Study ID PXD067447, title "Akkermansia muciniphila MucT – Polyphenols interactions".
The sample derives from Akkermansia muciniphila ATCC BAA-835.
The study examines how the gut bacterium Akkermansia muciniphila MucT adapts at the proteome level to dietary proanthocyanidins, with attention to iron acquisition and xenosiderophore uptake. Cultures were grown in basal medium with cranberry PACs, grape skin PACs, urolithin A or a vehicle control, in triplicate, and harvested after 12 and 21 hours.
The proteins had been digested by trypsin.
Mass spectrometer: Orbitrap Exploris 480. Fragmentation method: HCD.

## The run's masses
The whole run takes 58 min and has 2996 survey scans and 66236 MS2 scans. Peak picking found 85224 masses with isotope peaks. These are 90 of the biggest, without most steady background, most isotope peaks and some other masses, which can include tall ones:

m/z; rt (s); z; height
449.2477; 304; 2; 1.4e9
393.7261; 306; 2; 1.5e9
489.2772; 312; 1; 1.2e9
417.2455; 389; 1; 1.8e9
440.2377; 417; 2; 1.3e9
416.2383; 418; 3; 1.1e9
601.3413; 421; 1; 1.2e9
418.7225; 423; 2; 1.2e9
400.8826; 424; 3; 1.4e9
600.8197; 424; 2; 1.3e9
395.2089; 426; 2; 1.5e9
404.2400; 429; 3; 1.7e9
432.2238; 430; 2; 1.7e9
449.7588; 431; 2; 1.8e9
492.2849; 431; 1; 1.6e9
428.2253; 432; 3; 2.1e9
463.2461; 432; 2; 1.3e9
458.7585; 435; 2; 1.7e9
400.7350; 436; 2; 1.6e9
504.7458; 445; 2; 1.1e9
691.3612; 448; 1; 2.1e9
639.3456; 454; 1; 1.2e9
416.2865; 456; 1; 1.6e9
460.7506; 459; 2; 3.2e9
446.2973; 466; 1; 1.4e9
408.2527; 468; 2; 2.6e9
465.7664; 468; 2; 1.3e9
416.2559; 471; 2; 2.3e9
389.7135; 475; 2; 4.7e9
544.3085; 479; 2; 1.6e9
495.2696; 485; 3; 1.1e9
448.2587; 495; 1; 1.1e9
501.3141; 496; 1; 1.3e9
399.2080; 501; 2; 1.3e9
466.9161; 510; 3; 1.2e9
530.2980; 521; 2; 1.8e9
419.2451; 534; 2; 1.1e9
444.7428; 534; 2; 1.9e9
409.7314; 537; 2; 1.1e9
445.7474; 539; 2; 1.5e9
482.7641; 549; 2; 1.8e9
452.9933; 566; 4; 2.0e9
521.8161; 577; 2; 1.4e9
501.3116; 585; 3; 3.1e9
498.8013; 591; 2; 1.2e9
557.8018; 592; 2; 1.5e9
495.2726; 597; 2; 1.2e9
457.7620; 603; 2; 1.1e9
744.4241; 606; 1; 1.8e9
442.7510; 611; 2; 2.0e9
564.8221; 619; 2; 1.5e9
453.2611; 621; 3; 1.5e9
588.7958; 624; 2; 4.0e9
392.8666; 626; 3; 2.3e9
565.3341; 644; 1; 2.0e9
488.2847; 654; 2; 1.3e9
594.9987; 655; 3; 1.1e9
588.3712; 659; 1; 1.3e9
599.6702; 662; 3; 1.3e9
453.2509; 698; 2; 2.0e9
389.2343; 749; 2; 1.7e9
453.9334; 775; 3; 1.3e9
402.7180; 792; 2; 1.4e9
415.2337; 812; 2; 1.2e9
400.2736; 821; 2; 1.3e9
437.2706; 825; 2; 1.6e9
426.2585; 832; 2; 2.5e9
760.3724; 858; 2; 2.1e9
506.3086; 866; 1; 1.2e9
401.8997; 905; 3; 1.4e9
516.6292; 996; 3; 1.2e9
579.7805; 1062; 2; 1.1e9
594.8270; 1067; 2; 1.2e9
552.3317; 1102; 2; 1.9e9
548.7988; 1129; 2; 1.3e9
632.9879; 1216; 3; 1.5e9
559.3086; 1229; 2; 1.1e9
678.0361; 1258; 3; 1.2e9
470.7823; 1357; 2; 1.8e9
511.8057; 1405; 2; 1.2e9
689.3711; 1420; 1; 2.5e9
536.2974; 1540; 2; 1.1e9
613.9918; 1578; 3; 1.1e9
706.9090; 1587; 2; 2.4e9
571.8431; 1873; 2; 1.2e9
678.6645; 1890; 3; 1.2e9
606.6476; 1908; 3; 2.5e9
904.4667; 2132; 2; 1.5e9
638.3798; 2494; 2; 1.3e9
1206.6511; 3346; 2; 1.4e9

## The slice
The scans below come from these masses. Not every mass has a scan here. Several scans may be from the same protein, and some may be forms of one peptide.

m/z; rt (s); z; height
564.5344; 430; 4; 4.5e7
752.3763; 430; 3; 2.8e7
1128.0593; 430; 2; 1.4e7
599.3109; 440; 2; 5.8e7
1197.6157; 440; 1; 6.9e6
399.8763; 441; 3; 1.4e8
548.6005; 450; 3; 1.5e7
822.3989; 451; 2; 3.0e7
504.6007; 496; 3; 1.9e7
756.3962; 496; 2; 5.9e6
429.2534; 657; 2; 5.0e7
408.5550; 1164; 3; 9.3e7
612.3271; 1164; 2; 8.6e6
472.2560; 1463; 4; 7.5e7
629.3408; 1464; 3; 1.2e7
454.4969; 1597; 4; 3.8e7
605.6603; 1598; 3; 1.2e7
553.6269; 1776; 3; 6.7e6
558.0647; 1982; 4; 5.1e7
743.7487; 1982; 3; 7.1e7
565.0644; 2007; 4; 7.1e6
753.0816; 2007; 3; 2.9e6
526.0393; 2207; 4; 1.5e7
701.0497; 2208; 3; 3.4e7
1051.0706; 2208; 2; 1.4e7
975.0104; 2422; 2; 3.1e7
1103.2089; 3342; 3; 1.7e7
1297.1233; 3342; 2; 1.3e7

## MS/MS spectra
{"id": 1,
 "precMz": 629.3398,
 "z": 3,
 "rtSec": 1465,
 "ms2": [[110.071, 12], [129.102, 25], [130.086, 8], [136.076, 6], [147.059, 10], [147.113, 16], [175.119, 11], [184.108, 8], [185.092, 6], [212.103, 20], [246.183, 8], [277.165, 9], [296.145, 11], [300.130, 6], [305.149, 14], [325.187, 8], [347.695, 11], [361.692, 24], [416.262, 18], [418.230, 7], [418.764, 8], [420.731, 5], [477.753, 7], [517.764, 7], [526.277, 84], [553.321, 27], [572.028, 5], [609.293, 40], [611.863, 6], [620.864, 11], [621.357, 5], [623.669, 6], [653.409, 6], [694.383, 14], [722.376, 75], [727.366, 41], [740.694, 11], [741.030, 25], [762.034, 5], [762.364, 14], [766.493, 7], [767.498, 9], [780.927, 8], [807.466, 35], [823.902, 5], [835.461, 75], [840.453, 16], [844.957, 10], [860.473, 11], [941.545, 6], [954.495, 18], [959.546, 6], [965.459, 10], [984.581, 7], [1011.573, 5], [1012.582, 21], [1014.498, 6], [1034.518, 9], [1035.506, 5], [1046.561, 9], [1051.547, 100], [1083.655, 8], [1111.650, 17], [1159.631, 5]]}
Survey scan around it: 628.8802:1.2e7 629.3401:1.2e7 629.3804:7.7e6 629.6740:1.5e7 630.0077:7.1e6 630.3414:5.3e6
Rank 1: RHPSMLIPNLC[+71.0371]HGLAR (high, 90%)
From: Uncharacterized protein (Amuc_1704, B2UMG6)
Matched peaks:
110.07 → imm(H)
175.12 → y1
184.11 → internal-PN-CO
185.09 → internal-PS
212.10 → internal-PN
277.17 → y5++
296.15 → b5-H2O++
305.15 → b5++
325.19 → internal-IPN
361.69 → b6++
416.26 → y4
418.23 → b7++
420.73 → y7++
477.75 → y8++
517.76 → y9-NH3++
526.28 → y9++
553.32 → y5
609.29 → b5
623.67 → prec-NH3+++
694.38 → a6
722.38 → b6
727.37 → y6
807.47 → a7
835.46 → b7
840.45 → y7
954.50 → y8
1034.52 → y9-NH3
1046.56 → b9
1051.55 → y9
1159.63 → b10

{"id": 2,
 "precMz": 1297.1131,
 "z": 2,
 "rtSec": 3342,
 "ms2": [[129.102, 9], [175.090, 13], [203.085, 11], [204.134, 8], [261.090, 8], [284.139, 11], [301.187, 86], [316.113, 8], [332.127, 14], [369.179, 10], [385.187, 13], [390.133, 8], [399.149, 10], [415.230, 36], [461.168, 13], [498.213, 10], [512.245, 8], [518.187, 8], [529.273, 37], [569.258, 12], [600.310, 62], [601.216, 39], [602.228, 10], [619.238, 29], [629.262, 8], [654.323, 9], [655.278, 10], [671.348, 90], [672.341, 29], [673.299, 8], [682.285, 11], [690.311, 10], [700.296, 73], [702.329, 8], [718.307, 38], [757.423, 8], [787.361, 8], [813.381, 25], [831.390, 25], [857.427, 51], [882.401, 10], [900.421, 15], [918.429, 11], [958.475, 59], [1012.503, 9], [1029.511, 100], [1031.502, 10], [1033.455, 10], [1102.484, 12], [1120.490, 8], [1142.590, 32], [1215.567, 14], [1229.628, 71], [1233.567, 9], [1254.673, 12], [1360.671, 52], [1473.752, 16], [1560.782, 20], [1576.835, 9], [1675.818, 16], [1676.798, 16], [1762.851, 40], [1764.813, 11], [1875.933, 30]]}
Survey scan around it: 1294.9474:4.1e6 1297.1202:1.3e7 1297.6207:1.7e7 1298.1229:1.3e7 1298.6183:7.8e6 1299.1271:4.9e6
Rank 1: AMEEGTVLSDSLMSIATWAANNPGK (very high, 99%)
From: Uncharacterized protein (Amuc_1704, B2UMG6)
Matched peaks:
129.10 → y1-H2O
175.09 → a2
203.09 → b2
204.13 → y2
261.09 → internal-ME
301.19 → y3
316.11 → internal-EEG
332.13 → b3
390.13 → internal-MEE
415.23 → y4
461.17 → b4
512.25 → y5-NH3
518.19 → b5
529.27 → y5
600.31 → y6
619.24 → b6
654.32 → y7-NH3
671.35 → y7
690.31 → a7
700.30 → b7-H2O
718.31 → b7
813.38 → b8-H2O
831.39 → b8
857.43 → y8
900.42 → b9-H2O
918.43 → b9
958.48 → y9
1029.51 → y10
1033.46 → b10
1102.48 → b11-H2O
1120.49 → b11
1142.59 → y11
1215.57 → b12-H2O
1229.63 → y12
1233.57 → b12
1360.67 → y13
1473.75 → y14
1560.78 → y15
1675.82 → y16
1762.85 → y17
1875.93 → y18

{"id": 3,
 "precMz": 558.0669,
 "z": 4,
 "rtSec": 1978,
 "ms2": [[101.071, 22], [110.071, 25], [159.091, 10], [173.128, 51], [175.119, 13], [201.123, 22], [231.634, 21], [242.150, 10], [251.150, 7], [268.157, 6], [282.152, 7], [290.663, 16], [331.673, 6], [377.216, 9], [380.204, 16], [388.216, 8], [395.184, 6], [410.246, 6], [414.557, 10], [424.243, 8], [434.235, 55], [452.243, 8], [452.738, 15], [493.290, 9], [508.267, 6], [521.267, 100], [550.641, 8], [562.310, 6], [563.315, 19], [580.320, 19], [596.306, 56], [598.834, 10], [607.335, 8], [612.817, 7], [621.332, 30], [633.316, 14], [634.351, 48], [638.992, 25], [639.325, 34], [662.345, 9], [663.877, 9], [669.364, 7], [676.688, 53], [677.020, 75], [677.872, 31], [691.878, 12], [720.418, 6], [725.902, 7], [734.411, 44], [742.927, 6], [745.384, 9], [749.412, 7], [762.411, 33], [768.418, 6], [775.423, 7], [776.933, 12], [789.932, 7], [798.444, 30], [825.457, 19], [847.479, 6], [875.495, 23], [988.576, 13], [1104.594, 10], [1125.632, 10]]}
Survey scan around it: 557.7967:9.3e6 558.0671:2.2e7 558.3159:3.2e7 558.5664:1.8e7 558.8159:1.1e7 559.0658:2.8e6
Rank 1: KNHLSPGLWAHLIQLSGTTR (high, 90%)
From: Uncharacterized protein (Amuc_1704, B2UMG6)
Matched peaks:
101.07 → imm(Q)
110.07 → imm(H)
159.09 → imm(W)
173.13 → internal-LS-CO
175.12 → y1
201.12 → internal-LS
242.15 → internal-IQ
251.15 → internal-HL
282.15 → b5-NH3++
290.66 → b5++
377.22 → y3
380.20 → b3
395.18 → internal-WAH
414.56 → b11+++
424.24 → b8++
434.24 → y4
493.29 → b4
508.27 → internal-LWAH
521.27 → y5
550.64 → y15+++
562.31 → b5-H2O
580.32 → b5
598.83 → y11++
612.82 → b11-NH3++
621.33 → b11++
634.35 → y6
669.36 → b12-NH3++
677.87 → b12++
691.88 → y12++
725.90 → b13-NH3++
734.41 → b13++
745.38 → y7-NH3
762.41 → y7
768.42 → y14-NH3++
776.93 → y14++
789.93 → b14-NH3++
798.44 → b14++
825.46 → y15++
847.48 → b8
875.50 → y8
988.58 → y9
1104.59 → b10
1125.63 → y10

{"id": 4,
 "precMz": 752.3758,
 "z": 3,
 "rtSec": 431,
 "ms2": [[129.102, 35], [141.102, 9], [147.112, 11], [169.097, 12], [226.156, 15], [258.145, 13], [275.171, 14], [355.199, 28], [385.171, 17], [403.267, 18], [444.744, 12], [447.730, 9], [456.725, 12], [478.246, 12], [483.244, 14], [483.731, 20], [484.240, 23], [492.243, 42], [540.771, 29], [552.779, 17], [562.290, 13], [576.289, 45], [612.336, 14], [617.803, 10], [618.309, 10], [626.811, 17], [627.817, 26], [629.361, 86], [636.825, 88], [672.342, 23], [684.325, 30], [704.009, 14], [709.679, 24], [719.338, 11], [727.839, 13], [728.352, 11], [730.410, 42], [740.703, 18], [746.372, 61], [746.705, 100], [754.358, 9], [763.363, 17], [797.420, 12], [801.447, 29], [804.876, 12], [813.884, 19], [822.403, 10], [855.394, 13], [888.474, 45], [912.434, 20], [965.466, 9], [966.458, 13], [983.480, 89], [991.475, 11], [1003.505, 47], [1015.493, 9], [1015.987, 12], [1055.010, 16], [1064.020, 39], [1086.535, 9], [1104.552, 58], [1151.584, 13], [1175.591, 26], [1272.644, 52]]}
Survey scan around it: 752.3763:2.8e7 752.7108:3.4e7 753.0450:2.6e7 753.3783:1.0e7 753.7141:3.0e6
Rank 1: KPEEKGQDAPATDSATPEKQK (very high, 99%)
From: Uncharacterized protein (Amuc_1704, B2UMG6)
Matched peaks:
129.10 → y1-H2O
147.11 → y1
169.10 → b3-H2O++
226.16 → b2
258.15 → y2-NH3
275.17 → y2
355.20 → b3
385.17 → internal-PATD
403.27 → y3
444.74 → y8++
456.73 → b8++
483.24 → b9-H2O++
483.73 → b9-NH3++
484.24 → b4
492.24 → b9++
540.77 → b10++
552.78 → y10++
576.29 → b11++
612.34 → b5
617.80 → b12-H2O++
618.31 → b12-H2O++ iso1
626.81 → b12++
627.82 → y12-H2O++
629.36 → y5
636.83 → y12++
672.34 → y13++
684.33 → b13++
709.68 → y20+++
727.84 → b14++
730.41 → y6
746.37 → prec-H2O+++
746.71 → prec-NH3+++
754.36 → b15-H2O++
763.36 → b15++
797.42 → b7
801.45 → y7
804.88 → b16-H2O++
813.88 → b16++
822.40 → y16++
888.47 → y8
912.43 → b8
965.47 → b9-H2O
966.46 → b9-NH3
983.48 → b9
1003.51 → y9
1015.49 → y19++
1015.99 → y19++ iso1
1055.01 → b20++
1064.02 → y20++
1086.54 → y10-H2O
1104.55 → y10
1175.59 → y11
1272.64 → y12

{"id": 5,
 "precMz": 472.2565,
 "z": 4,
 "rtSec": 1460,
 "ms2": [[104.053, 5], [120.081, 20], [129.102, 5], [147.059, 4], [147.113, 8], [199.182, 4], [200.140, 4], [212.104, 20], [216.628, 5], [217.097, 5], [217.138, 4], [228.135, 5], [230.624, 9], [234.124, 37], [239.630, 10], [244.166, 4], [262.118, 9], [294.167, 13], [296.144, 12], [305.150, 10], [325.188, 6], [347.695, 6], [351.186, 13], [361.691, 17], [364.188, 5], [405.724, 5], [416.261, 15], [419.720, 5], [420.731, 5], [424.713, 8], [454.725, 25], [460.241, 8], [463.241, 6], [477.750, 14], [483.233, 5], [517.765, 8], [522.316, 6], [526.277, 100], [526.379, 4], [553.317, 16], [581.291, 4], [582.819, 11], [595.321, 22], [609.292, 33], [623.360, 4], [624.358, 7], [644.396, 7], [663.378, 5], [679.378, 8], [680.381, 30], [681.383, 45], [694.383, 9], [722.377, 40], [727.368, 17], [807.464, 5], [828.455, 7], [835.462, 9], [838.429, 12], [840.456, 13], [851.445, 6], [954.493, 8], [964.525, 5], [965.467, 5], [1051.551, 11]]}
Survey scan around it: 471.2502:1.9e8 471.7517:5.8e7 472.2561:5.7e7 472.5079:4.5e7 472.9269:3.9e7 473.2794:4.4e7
Same neutral mass as scan 1, at another charge and at about the same time. The peaks in common include that scan's y5, y6, y7, y7++, y8, y8++, y9 and y9++.
Rank 1: RHPSMLIPNLC[+71.0371]HGLAR (moderate, 75%)
From: Uncharacterized protein (Amuc_1704, B2UMG6), if the peptide is right
Matched peaks:
104.05 → imm(M)
200.14 → internal-NL-CO
212.10 → internal-PN
228.14 → internal-NL
230.62 → b4-H2O++
239.63 → b4++
294.17 → b2
296.14 → b5-H2O++
305.15 → b5++
325.19 → internal-IPN
351.19 → y9+++
361.69 → b6++
364.19 → y6++
416.26 → y4
420.73 → y7++
460.24 → b4-H2O
477.75 → y8++
517.77 → y9-NH3++
526.28 → y9++
553.32 → y5
582.82 → y10++
609.29 → b5
694.38 → a6
722.38 → b6
727.37 → y6
807.46 → a7
835.46 → b7
840.46 → y7
954.49 → y8
1051.55 → y9

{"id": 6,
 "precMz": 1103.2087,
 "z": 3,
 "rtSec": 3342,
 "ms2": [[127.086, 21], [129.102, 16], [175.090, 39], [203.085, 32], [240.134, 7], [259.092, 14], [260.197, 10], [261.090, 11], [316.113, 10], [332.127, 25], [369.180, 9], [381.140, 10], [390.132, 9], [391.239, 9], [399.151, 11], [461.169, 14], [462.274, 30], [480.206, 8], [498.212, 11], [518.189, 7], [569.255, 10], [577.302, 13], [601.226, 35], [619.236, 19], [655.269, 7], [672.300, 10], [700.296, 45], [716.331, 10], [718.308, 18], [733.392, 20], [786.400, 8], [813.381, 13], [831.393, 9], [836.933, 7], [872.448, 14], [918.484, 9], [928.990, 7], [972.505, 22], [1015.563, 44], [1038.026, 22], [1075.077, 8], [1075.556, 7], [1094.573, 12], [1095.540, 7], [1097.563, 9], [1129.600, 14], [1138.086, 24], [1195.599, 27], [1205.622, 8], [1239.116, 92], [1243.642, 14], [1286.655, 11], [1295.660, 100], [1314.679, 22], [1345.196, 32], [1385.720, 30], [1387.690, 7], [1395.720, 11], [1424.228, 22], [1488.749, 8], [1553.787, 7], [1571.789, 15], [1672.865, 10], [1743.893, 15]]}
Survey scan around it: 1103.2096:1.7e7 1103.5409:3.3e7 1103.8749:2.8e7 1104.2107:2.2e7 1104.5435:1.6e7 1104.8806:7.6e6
Compared with scan 2, this peptide measures about 714.39 Da heavier. Shared peaks include that scan's b2, b3, b4, b5, b6, b7 and b8. Shifted by that mass: scan 2's y3 to 1015.56 (y10 here), y4 to 1129.60 (y11 here), y5 to 1243.64 (y12 here), y6 to 1314.68 (y13 here), y7 to 1385.72 (y14 here).
Rank 1: AMEEGTVLSDSLMSIATWAANNPGKGVDAMLK (very high, 99%)
From: Uncharacterized protein (Amuc_1704, B2UMG6)
Matched peaks:
129.10 → y1-H2O
175.09 → a2
203.09 → b2
259.09 → internal-EE
260.20 → y2
261.09 → internal-ME
316.11 → internal-EEG
332.13 → b3
390.13 → internal-MEE
391.24 → y3
461.17 → b4
462.27 → y4
518.19 → b5
577.30 → y5
601.23 → b6-H2O
619.24 → b6
700.30 → b7-H2O
718.31 → b7
733.39 → y7
786.40 → y15++
813.38 → b8-H2O
831.39 → b8
836.93 → y16++
872.45 → y17++
928.99 → y18++
972.51 → y19++
1015.56 → y10
1038.03 → y20++
1094.57 → y21++
1129.60 → y11
1138.09 → y22++
1195.60 → y23++
1239.12 → y24++
1243.64 → y12
1286.66 → y25-H2O++
1295.66 → y25++
1314.68 → y13
1345.20 → y26++
1385.72 → y14
1395.72 → y27++
1424.23 → y28++
1488.75 → y29++
1553.79 → y15-H2O
1571.79 → y15
1672.87 → y16
1743.89 → y17

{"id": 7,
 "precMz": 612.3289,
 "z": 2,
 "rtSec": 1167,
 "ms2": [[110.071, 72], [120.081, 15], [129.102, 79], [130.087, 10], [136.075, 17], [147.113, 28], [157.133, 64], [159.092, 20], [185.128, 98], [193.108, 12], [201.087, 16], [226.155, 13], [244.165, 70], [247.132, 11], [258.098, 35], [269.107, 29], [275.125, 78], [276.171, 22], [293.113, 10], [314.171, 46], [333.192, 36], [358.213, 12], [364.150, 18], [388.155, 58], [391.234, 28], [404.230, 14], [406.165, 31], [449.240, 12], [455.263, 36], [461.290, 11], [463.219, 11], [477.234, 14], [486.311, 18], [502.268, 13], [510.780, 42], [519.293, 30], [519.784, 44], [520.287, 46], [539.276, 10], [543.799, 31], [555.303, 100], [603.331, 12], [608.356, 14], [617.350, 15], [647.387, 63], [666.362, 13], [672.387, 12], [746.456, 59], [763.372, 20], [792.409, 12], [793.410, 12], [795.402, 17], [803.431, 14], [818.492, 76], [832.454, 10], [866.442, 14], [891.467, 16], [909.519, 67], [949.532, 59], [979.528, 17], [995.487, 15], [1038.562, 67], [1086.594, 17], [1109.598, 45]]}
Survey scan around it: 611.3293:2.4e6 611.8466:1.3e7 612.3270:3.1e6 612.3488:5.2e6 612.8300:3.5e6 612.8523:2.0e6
Rank 1: HHMPIFKWK (very high, 99%)
From: Uncharacterized protein (Amuc_1704, B2UMG6)
Matched peaks:
110.07 → imm(H)
120.08 → imm(F)
129.10 → y1-H2O
130.09 → y1-NH3
147.11 → y1
159.09 → imm(W)
247.13 → a2
275.13 → b2
333.19 → y2
358.21 → internal-PIF
388.16 → b3-H2O
406.17 → b3
461.29 → y3
486.31 → internal-PIFK
539.28 → b8++
543.80 → y8++
608.36 → y4
672.39 → internal-PIFKW
763.37 → b6
818.49 → y6
891.47 → b7
949.53 → y7
1086.59 → y8
Probable co-eluting peptide: IAEYVKQFPK, charge 2, m/z 611.84; its peaks: b2 185.13, y2 244.17, b3 314.17, y3 391.23, b4 477.23, y4 519.29, y5 647.39, y6 746.46, b7 832.45, y7 909.52, b8 979.53, y8 1038.56, y9 1109.60

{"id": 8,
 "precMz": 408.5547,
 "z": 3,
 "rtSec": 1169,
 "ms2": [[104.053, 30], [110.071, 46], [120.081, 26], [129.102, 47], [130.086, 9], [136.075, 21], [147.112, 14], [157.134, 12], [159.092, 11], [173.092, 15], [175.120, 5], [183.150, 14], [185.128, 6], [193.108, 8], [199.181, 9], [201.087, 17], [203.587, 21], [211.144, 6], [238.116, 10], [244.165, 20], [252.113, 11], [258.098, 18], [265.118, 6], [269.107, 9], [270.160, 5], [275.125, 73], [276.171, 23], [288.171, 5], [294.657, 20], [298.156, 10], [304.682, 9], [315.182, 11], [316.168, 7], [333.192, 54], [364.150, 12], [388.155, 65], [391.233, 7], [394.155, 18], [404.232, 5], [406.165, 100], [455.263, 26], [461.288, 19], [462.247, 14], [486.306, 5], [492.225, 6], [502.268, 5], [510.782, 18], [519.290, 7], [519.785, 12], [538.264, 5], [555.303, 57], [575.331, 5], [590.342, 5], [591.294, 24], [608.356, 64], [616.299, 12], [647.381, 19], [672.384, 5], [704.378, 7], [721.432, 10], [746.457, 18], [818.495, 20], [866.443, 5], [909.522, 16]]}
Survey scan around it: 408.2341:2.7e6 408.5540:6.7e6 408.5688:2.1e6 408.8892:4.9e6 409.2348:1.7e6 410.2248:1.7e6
Same neutral mass as scan 7, at another charge and at about the same time. Recurring here: that scan's b2, b3, y1, y2, y3, y4 and y6.
Rank 1: HHMPIFKWK (very high, 99%)
From: Uncharacterized protein (Amuc_1704, B2UMG6)
Matched peaks:
104.05 → imm(M)
110.07 → imm(H)
120.08 → imm(F)
129.10 → y1-H2O
130.09 → y1-NH3
147.11 → y1
159.09 → imm(W)
183.15 → internal-PI-CO
203.59 → b3++
211.14 → internal-PI
252.11 → b4++
269.11 → internal-HM
275.13 → b2
276.17 → internal-FK
304.68 → y4++
315.18 → y2-H2O
316.17 → y2-NH3
333.19 → y2
388.16 → b3-H2O
406.17 → b3
461.29 → y3
462.25 → internal-FKW
486.31 → internal-PIFK
575.33 → internal-IFKW
590.34 → y4-H2O
608.36 → y4
616.30 → b5
672.38 → internal-PIFKW
818.50 → y6
Probable co-eluting peptide: IAEYVKQFPK, charge 3, m/z 408.23; its peaks: b2 185.13, y2 244.17, y3 391.23, y4 519.29, y6 746.46, y7 909.52

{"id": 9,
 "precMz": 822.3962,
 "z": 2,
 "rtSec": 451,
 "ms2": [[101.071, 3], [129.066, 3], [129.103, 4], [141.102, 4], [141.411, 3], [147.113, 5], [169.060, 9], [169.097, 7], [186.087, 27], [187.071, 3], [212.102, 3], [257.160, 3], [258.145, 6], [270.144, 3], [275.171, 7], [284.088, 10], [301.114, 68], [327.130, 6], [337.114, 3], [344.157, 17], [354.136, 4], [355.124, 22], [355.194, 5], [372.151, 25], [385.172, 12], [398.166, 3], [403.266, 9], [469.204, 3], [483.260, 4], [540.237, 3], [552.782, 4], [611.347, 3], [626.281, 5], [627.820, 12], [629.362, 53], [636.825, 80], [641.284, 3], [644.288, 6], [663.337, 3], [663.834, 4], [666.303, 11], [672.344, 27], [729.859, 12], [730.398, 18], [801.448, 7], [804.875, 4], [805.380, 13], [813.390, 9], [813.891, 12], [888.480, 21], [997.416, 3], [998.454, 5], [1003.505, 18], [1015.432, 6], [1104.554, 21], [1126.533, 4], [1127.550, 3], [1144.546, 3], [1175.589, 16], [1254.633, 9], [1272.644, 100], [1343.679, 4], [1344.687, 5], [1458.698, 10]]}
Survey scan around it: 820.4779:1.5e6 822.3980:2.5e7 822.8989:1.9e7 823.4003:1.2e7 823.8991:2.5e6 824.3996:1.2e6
Compared with scan 4, the neutral mass is about 611.33 Da lighter. The peaks in common include scan 4's y8, y9, y10, y10++, y11, y12, y12++ and y13++. Shifted by that mass: that scan's b7 to 186.09 (b2 here), b8 to 301.11 (b3 here), b9 to 372.15 (b4 here).
Rank 1: GQDAPATDSATPEKQK (very high, 99%)
From: Uncharacterized protein (Amuc_1704, B2UMG6)
Matched peaks:
101.07 → imm(Q)
129.10 → y1-H2O
141.10 → internal-AP-CO
147.11 → y1
169.06 → b2-NH3
169.10 → internal-AP
186.09 → b2
187.07 → internal-DA
257.16 → y2-H2O
258.15 → y2-NH3
270.14 → internal-PAT
275.17 → y2
284.09 → b3-NH3
301.11 → b3
344.16 → a4
355.12 → b4-NH3
372.15 → b4
385.17 → internal-PATD
403.27 → y3
469.20 → b5
483.26 → internal-PEKQ
540.24 → b6
552.78 → y10++
611.35 → y5-H2O
627.82 → y12-H2O++
629.36 → y5
636.83 → y12++
641.28 → b7
663.34 → y13-H2O++
663.83 → y13-NH3++
672.34 → y13++
729.86 → y14++
801.45 → y7
813.39 → prec-H2O++
813.89 → prec-NH3++
888.48 → y8
997.42 → b11-H2O
1003.51 → y9
1015.43 → b11
1104.55 → y10
1175.59 → y11
1254.63 → y12-H2O
1272.64 → y12
1343.68 → y13
1344.69 → y13 iso1
1458.70 → y14

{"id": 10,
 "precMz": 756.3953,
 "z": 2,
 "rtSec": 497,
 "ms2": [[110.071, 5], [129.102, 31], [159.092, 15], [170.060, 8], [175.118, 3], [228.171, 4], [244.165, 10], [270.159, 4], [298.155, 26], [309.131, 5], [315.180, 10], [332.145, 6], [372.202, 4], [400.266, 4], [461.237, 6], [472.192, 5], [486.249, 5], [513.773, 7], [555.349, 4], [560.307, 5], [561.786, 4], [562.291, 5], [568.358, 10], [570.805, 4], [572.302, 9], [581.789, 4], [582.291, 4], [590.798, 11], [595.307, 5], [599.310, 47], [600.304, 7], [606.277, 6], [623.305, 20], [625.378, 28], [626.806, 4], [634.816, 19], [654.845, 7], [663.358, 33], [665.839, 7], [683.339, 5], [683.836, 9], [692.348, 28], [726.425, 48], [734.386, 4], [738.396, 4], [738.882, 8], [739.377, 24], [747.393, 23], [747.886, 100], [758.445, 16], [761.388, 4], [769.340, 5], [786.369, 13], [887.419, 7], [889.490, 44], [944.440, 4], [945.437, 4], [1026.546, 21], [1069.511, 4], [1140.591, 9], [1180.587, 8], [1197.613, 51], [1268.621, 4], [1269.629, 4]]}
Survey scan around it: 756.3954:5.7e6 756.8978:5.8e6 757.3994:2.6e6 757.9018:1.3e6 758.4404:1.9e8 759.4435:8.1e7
Rank 1: WKGNHYTGPARPK (very high, 99%)
From: Uncharacterized protein (Amuc_1704, B2UMG6)
Matched peaks:
110.07 → imm(H)
129.10 → y1-H2O
159.09 → imm(W)
244.17 → y2
298.16 → b2-NH3
309.13 → internal-GNH
315.18 → b2
372.20 → b3
400.27 → y3
472.19 → internal-GNHY
486.25 → b4
513.77 → y9++
562.29 → y10-NH3++
568.36 → y5
570.81 → y10++
590.80 → y11-NH3++
595.31 → a5
599.31 → y11++
606.28 → b5-NH3
623.31 → b5
625.38 → y6
634.82 → b11++
654.85 → y12-NH3++
663.36 → y12++
683.34 → b12++
726.43 → y7
747.39 → prec-H2O++
747.89 → prec-NH3++
769.34 → b6-NH3
786.37 → b6
887.42 → b7
889.49 → y8
944.44 → b8
945.44 → b8 iso1
1026.55 → y9
1140.59 → y10
1180.59 → y11-NH3
1197.61 → y11
1268.62 → b11
1269.63 → b11 iso1

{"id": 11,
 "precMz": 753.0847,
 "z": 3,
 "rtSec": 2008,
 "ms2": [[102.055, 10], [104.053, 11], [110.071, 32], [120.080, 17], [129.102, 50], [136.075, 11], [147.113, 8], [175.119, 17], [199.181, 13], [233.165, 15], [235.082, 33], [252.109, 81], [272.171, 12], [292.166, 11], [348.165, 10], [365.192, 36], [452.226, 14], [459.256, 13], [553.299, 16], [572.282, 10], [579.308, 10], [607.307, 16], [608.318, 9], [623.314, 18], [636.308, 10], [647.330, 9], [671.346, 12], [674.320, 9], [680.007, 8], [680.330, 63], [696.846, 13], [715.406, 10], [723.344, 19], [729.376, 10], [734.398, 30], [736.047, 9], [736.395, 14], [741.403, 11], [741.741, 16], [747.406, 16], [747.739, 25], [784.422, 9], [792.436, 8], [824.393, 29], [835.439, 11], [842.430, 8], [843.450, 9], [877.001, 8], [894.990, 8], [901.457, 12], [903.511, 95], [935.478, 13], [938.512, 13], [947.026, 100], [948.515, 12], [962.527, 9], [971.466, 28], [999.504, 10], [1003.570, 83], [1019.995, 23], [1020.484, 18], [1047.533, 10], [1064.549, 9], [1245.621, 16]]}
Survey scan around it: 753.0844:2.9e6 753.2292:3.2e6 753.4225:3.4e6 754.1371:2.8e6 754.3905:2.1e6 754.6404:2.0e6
Rank 1: NHLSPGLWAHLIQLSGTTRR (high, 90%)
From: Uncharacterized protein (Amuc_1704, B2UMG6)
Matched peaks:
110.07 → imm(H)
175.12 → y1
235.08 → b2-NH3
252.11 → b2
348.17 → b3-NH3
365.19 → b3
452.23 → b4
734.40 → b13++
747.41 → prec-NH3+++
747.74 → prec-NH3+++ iso1
894.99 → y16-NH3++
903.51 → y16++
938.51 → y17-NH3++
947.03 → y17++
1003.57 → y18++

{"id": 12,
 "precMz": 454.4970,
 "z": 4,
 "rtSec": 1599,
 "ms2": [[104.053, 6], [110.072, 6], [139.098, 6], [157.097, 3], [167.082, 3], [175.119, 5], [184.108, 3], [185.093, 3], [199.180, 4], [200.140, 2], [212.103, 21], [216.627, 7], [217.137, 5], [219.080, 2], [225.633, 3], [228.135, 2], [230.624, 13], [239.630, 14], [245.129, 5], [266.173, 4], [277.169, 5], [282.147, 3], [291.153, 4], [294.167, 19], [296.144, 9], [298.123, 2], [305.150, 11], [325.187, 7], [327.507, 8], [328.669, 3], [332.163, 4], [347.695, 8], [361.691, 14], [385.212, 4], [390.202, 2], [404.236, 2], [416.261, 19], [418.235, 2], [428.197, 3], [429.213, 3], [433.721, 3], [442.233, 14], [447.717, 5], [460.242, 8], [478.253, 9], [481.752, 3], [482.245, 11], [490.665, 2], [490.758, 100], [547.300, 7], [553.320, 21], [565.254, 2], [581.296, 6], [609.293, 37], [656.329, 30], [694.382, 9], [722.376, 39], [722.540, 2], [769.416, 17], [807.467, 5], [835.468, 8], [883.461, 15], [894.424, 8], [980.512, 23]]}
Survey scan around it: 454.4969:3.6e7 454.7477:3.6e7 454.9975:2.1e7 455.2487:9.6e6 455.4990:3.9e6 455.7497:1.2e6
Relative to scan 1, this peptide measures about 71.04 Da lighter. The peaks in common include that scan's b5++, b6, b6++, b7, b7++, y1, y4 and y5. Moved by the same mass, divided by the ion's charge: that scan's y6 to 656.33, y7 to 769.42, y7++ to 385.21, y8 to 883.46, y8++ to 442.23.
Rank 1: RHPSMLIPNLCHGLAR (very high, 99%)
From: Uncharacterized protein (Amuc_1704, B2UMG6)
Matched peaks:
104.05 → imm(M)
110.07 → imm(H)
157.10 → internal-PS-CO
167.08 → internal-PS-H2O
175.12 → y1
184.11 → internal-PN-CO
185.09 → internal-PS
200.14 → internal-NL-CO
212.10 → internal-PN
219.08 → internal-SM
228.14 → internal-NL
230.62 → b4-H2O++
239.63 → b4++
266.17 → a2
294.17 → b2
296.14 → b5-H2O++
305.15 → b5++
325.19 → internal-IPN
327.51 → y9+++
328.67 → y6++
332.16 → internal-SML
361.69 → b6++
385.21 → y7++
416.26 → y4
418.24 → b7++
428.20 → internal-PNLC
433.72 → y8-NH3++
442.23 → y8++
460.24 → b4-H2O
478.25 → b4
482.25 → y9-NH3++
490.76 → y9++
547.30 → y10++
553.32 → y5
565.25 → internal-PNLCH
581.30 → a5
609.29 → b5
656.33 → y6
694.38 → a6
722.38 → b6
769.42 → y7
807.47 → a7
835.47 → b7
883.46 → y8
980.51 → y9

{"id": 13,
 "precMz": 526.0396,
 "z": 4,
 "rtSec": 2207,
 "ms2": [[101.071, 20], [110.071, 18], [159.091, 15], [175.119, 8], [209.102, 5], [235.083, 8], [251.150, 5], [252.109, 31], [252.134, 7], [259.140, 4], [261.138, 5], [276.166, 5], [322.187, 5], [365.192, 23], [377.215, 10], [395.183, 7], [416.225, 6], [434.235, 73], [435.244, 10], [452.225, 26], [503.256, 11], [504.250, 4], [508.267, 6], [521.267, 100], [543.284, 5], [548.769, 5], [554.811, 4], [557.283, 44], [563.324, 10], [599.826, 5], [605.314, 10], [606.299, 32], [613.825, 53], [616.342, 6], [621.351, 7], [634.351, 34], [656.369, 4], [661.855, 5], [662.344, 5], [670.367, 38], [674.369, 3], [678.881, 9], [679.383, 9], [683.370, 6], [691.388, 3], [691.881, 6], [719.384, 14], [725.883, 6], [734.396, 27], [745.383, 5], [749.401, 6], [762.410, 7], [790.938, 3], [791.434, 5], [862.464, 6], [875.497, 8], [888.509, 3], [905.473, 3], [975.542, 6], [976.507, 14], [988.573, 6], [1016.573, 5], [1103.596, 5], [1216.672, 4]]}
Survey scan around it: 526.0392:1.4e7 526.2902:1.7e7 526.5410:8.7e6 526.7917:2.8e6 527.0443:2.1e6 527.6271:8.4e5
Compared with scan 3, the neutral mass is about 128.11 Da lighter. Shared peaks include scan 3's y3, y4, y5, y6, y7, y8, y9 and y12++. Shifted by that mass, divided by the ion's charge: scan 3's b8 to 719.38 (b7 here), b10 to 976.51 (b9 here), b11++ to 557.28 (b10++ here), b12++ to 613.83 (b11++ here), b13++ to 670.37 (b12++ here).
Rank 1: NHLSPGLWAHLIQLSGTTR (very high, 99%)
From: Uncharacterized protein (Amuc_1704, B2UMG6)
Matched peaks:
101.07 → imm(Q)
110.07 → imm(H)
159.09 → imm(W)
175.12 → y1
209.10 → internal-AH
235.08 → b2-NH3
251.15 → internal-HL
252.11 → b2
252.13 → y5-H2O++
259.14 → y2-NH3
261.14 → y5++
276.17 → y2
322.19 → internal-AHL
365.19 → b3
377.22 → y3
395.18 → internal-WAH
416.23 → y4-H2O
434.24 → y4
452.23 → b4
503.26 → y5-H2O
508.27 → internal-LWAH
521.27 → y5
548.77 → b10-NH3++
554.81 → y10-NH3++
557.28 → b10++
563.32 → y10++
605.31 → b11-NH3++
606.30 → b6
613.83 → b11++
616.34 → y6-H2O
634.35 → y6
661.86 → b12-NH3++
662.34 → internal-PGLWAH
670.37 → b12++
683.37 → y12-NH3++
691.39 → a7
691.88 → y12++
719.38 → b7
725.88 → b13-NH3++
734.40 → b13++
745.38 → y7-NH3
762.41 → y7
790.94 → b14++
791.43 → b14++ iso1
875.50 → y8
976.51 → b9
988.57 → y9

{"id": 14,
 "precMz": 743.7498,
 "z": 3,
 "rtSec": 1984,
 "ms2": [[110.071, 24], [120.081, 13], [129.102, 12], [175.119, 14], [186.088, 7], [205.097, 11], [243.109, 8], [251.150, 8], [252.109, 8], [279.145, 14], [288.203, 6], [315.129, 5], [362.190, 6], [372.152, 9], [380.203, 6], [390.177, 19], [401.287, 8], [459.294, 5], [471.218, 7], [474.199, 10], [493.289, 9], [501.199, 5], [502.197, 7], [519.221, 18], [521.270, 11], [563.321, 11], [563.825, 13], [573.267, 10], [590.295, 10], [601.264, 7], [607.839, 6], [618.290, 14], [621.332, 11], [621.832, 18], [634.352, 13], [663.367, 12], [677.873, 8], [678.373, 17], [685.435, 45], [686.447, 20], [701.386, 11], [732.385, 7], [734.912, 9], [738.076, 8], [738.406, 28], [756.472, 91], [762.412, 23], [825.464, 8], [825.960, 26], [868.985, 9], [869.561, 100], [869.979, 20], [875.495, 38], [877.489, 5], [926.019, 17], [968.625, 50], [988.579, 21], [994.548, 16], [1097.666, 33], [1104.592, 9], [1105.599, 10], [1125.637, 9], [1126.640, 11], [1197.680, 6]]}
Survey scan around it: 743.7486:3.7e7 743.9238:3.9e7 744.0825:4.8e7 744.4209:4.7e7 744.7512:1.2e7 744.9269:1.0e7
Same neutral mass as scan 3, in a different charge state and at about the same time. Recurring here: scan 3's y1, y5, y6, y7, y8, y9, y10 and y15++.
Rank 1: KNHLSPGLWAHLIQLSGTTR (very high, 99%)
From: Uncharacterized protein (Amuc_1704, B2UMG6)
Matched peaks:
110.07 → imm(H)
175.12 → y1
362.19 → b3-H2O
380.20 → b3
493.29 → b4
521.27 → y5
563.32 → y10++
563.83 → y10++ iso1
621.33 → b11++
634.35 → y6
677.87 → b12++
738.08 → prec-NH3+++
762.41 → y7
825.46 → y15++
868.99 → y16++
875.50 → y8
988.58 → y9
1104.59 → b10
1105.60 → b10 iso1
1125.64 → y10
1126.64 → y10 iso1
Probable co-eluting peptide: FGGQEVIAGNIIIR, charge 2, m/z 743.92; its peaks: b2 205.10, y2 288.20, b4 390.18, y3 401.29, b5 519.22, b6 618.29, y6 685.44, y7 756.47, y8 869.56, y9 968.63, y10 1097.67

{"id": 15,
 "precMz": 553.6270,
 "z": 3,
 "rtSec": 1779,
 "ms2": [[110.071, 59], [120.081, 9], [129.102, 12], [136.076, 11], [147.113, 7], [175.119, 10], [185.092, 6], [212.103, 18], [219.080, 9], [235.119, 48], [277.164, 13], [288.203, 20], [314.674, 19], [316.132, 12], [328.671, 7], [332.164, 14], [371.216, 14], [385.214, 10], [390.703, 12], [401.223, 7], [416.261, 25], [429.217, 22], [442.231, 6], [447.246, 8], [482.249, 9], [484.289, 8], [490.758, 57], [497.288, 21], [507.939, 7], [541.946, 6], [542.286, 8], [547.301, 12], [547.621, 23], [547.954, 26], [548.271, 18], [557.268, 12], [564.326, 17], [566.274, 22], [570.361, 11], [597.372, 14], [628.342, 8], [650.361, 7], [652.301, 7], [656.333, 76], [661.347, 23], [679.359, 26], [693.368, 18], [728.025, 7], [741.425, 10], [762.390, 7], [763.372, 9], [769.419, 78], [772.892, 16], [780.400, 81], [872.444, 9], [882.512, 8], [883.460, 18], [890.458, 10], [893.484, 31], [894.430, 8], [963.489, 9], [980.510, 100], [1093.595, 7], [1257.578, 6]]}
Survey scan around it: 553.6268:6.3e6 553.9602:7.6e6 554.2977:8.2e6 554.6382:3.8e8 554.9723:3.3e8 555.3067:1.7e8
Compared with scan 12, the neutral mass is about 156.10 Da lighter. Recurring here: scan 12's y6++, y7, y7++, y8, y8++, y9, y9++ and y10++. Shifted by that mass: that scan's b6 to 566.27 (b5 here), b7 to 679.36 (b6 here).
Rank 1: HPSMLIPNLCHGLAR (very high, 99%)
From: Uncharacterized protein (Amuc_1704, B2UMG6)
Matched peaks:
110.07 → imm(H)
175.12 → y1
185.09 → internal-PS
212.10 → internal-PN
219.08 → internal-SM
235.12 → b2
277.16 → y5++
316.13 → internal-PSM
328.67 → y6++
332.16 → internal-SML
385.21 → y7++
416.26 → y4
429.22 → internal-PSML
442.23 → y8++
482.25 → y9-NH3++
490.76 → y9++
507.94 → y14+++
547.30 → y10++
547.62 → prec-H2O+++
547.95 → prec-NH3+++
548.27 → b5-H2O
566.27 → b5
656.33 → y6
661.35 → b6-H2O
679.36 → b6
769.42 → y7
872.44 → b8-H2O
883.46 → y8
890.46 → b8
963.49 → y9-NH3
980.51 → y9
1093.60 → y10

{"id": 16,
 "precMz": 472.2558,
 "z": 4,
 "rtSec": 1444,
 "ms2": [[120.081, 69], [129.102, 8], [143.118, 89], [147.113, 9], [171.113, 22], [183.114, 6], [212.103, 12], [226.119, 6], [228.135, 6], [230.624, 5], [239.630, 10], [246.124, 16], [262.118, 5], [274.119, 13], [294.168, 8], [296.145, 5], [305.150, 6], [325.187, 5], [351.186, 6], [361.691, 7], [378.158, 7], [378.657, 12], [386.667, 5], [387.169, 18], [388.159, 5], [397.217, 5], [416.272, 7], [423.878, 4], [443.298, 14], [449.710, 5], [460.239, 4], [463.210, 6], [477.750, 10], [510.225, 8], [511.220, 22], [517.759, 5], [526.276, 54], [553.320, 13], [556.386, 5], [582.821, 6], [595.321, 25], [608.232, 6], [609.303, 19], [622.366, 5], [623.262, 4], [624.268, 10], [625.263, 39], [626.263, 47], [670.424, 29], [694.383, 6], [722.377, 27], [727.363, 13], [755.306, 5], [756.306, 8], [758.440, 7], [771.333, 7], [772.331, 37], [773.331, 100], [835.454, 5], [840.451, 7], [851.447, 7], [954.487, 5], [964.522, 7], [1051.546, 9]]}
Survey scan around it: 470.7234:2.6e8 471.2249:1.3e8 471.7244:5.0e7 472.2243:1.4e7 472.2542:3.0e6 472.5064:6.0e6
The same neutral mass as scan 1, in a different charge state and at about the same time. The peaks in common include scan 1's b7, y5, y6, y7, y8, y8++, y9 and y9++.
Rank 1: RHPSMLIPNLC[+71.0371]HGLAR (moderate, 75%)
From: Uncharacterized protein (Amuc_1704, B2UMG6), if the peptide is right
Matched peaks:
230.62 → b4-H2O++
239.63 → b4++
294.17 → b2
296.15 → b5-H2O++
305.15 → b5++
325.19 → internal-IPN
351.19 → y9+++
361.69 → b6++
460.24 → b4-H2O
477.75 → y8++
517.76 → y9-NH3++
526.28 → y9++
553.32 → y5
582.82 → y10++
694.38 → a6
722.38 → b6
727.36 → y6
835.45 → b7
840.45 → y7
954.49 → y8
1051.55 → y9

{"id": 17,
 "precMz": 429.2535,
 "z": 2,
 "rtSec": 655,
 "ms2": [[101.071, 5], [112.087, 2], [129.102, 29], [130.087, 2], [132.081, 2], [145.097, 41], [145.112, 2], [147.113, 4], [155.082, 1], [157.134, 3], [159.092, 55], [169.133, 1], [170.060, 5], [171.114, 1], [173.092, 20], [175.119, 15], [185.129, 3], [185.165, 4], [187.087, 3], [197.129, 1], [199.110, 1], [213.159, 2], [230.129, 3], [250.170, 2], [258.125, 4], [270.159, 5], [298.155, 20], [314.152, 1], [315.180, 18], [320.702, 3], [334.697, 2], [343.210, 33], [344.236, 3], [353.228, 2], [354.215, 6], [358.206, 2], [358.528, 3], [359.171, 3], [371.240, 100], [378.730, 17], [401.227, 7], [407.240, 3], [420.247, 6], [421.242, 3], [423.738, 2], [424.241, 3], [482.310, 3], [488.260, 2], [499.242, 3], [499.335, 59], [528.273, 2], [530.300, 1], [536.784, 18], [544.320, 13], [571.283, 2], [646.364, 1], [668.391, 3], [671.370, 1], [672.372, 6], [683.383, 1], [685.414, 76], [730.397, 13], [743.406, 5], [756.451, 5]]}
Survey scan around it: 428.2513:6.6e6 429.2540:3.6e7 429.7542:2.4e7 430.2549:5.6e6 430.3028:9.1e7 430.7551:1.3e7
Rank 1: TAWKPVR (very high, 99%)
From: Uncharacterized protein (Amuc_1704, B2UMG6)
Matched peaks:
112.09 → imm(R-NH3)
145.10 → a2
155.08 → b2-H2O
159.09 → imm(W)
169.13 → internal-PV-CO
173.09 → b2
175.12 → y1
197.13 → internal-PV
230.13 → internal-AW-CO
250.17 → y4++
258.13 → internal-AW
315.18 → internal-WK
334.70 → y5-NH3++
343.21 → y5++
353.23 → y3-H2O
354.22 → y3-NH3
359.17 → b3
371.24 → y3
378.73 → y6++
420.25 → prec-H2O++
482.31 → y4-NH3
499.34 → y4
668.39 → y5-NH3
683.38 → b6
685.41 → y5
756.45 → y6

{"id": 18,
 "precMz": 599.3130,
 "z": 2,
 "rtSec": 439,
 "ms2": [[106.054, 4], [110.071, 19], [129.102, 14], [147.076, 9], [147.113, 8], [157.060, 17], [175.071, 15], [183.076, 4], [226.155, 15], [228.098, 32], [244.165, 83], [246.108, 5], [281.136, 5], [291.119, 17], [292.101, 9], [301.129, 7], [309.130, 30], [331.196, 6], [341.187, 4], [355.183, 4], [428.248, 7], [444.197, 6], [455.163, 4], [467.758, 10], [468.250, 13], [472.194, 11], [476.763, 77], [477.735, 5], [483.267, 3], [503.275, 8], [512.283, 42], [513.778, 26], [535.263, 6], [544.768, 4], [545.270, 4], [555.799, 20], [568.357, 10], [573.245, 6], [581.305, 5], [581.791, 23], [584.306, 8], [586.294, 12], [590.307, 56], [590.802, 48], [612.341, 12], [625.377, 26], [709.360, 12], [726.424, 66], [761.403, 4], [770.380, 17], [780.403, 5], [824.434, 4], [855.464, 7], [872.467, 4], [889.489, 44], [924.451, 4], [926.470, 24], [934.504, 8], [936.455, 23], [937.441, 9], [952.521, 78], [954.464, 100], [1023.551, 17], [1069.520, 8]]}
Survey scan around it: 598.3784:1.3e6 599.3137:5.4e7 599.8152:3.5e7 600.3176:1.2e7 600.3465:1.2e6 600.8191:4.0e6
Against scan 10, the neutral mass is about 314.16 Da lighter. The peaks in common include that scan's y2, y5, y6, y7, y8 and y9++. Shifted by that mass, divided by the ion's charge: that scan's b6 to 472.19 (b4 here), b7 to 573.25 (b5 here), b11 to 954.46 (b9 here), b11++ to 477.74 (b9++ here).
Rank 1: GNHYTGPARPK (very high, 99%)
From: Uncharacterized protein (Amuc_1704, B2UMG6)
Matched peaks:
110.07 → imm(H)
129.10 → y1-H2O
147.11 → y1
226.16 → y2-H2O
244.17 → y2
281.14 → a3
291.12 → b3-H2O
292.10 → b3-NH3
301.13 → internal-HY
309.13 → b3
444.20 → a4
455.16 → b4-NH3
472.19 → b4
477.74 → b9++
513.78 → y9++
568.36 → y5
573.25 → b5
590.31 → prec-H2O++
590.80 → prec-NH3++
625.38 → y6
726.42 → y7
872.47 → y8-NH3
889.49 → y8
936.46 → b9-H2O
954.46 → b9

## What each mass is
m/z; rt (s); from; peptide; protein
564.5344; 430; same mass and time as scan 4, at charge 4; KPEEKGQDAPATDSATPEKQK; Uncharacterized protein (B2UMG6)
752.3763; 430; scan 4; KPEEKGQDAPATDSATPEKQK; Uncharacterized protein (B2UMG6)
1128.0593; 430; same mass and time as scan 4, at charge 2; KPEEKGQDAPATDSATPEKQK; Uncharacterized protein (B2UMG6)
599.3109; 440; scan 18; GNHYTGPARPK; Uncharacterized protein (B2UMG6)
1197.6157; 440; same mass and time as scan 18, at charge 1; GNHYTGPARPK; Uncharacterized protein (B2UMG6)
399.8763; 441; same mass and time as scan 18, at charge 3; GNHYTGPARPK; Uncharacterized protein (B2UMG6)
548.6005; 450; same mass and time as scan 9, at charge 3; GQDAPATDSATPEKQK; Uncharacterized protein (B2UMG6)
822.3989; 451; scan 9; GQDAPATDSATPEKQK; Uncharacterized protein (B2UMG6)
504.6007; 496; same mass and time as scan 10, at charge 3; WKGNHYTGPARPK; Uncharacterized protein (B2UMG6)
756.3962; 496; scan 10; WKGNHYTGPARPK; Uncharacterized protein (B2UMG6)
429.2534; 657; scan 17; TAWKPVR; Uncharacterized protein (B2UMG6)
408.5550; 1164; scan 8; HHMPIFKWK; Uncharacterized protein (B2UMG6)
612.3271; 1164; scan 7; HHMPIFKWK; Uncharacterized protein (B2UMG6)
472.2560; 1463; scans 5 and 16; RHPSMLIPNLC[+71.0371]HGLAR (uncertain); Uncharacterized protein (B2UMG6), if the peptide is right
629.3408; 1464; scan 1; RHPSMLIPNLC[+71.0371]HGLAR; Uncharacterized protein (B2UMG6)
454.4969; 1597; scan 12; RHPSMLIPNLCHGLAR; Uncharacterized protein (B2UMG6)
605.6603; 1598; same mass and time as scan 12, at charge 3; RHPSMLIPNLCHGLAR; Uncharacterized protein (B2UMG6)
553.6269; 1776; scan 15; HPSMLIPNLCHGLAR; Uncharacterized protein (B2UMG6)
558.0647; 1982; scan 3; KNHLSPGLWAHLIQLSGTTR; Uncharacterized protein (B2UMG6)
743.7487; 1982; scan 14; KNHLSPGLWAHLIQLSGTTR; Uncharacterized protein (B2UMG6)
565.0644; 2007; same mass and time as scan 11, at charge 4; NHLSPGLWAHLIQLSGTTRR; Uncharacterized protein (B2UMG6)
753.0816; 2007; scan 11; NHLSPGLWAHLIQLSGTTRR; Uncharacterized protein (B2UMG6)
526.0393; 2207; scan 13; NHLSPGLWAHLIQLSGTTR; Uncharacterized protein (B2UMG6)
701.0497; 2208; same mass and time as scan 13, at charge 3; NHLSPGLWAHLIQLSGTTR; Uncharacterized protein (B2UMG6)
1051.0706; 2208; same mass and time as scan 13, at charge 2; NHLSPGLWAHLIQLSGTTR; Uncharacterized protein (B2UMG6)
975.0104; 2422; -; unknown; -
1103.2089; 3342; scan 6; AMEEGTVLSDSLMSIATWAANNPGKGVDAMLK; Uncharacterized protein (B2UMG6)
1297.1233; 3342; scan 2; AMEEGTVLSDSLMSIATWAANNPGK; Uncharacterized protein (B2UMG6)

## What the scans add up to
- Scans 1, 2, 3, 4, 6, 7, 8, 9, 10, 11, 12, 13, 14, 15, 17 and 18: 13 peptides of Uncharacterized protein (Amuc_1704, B2UMG6). These scans cover residues 276-282, 323-410 and 479-499 of its 547 residues. Scans 5 and 16 may belong here too.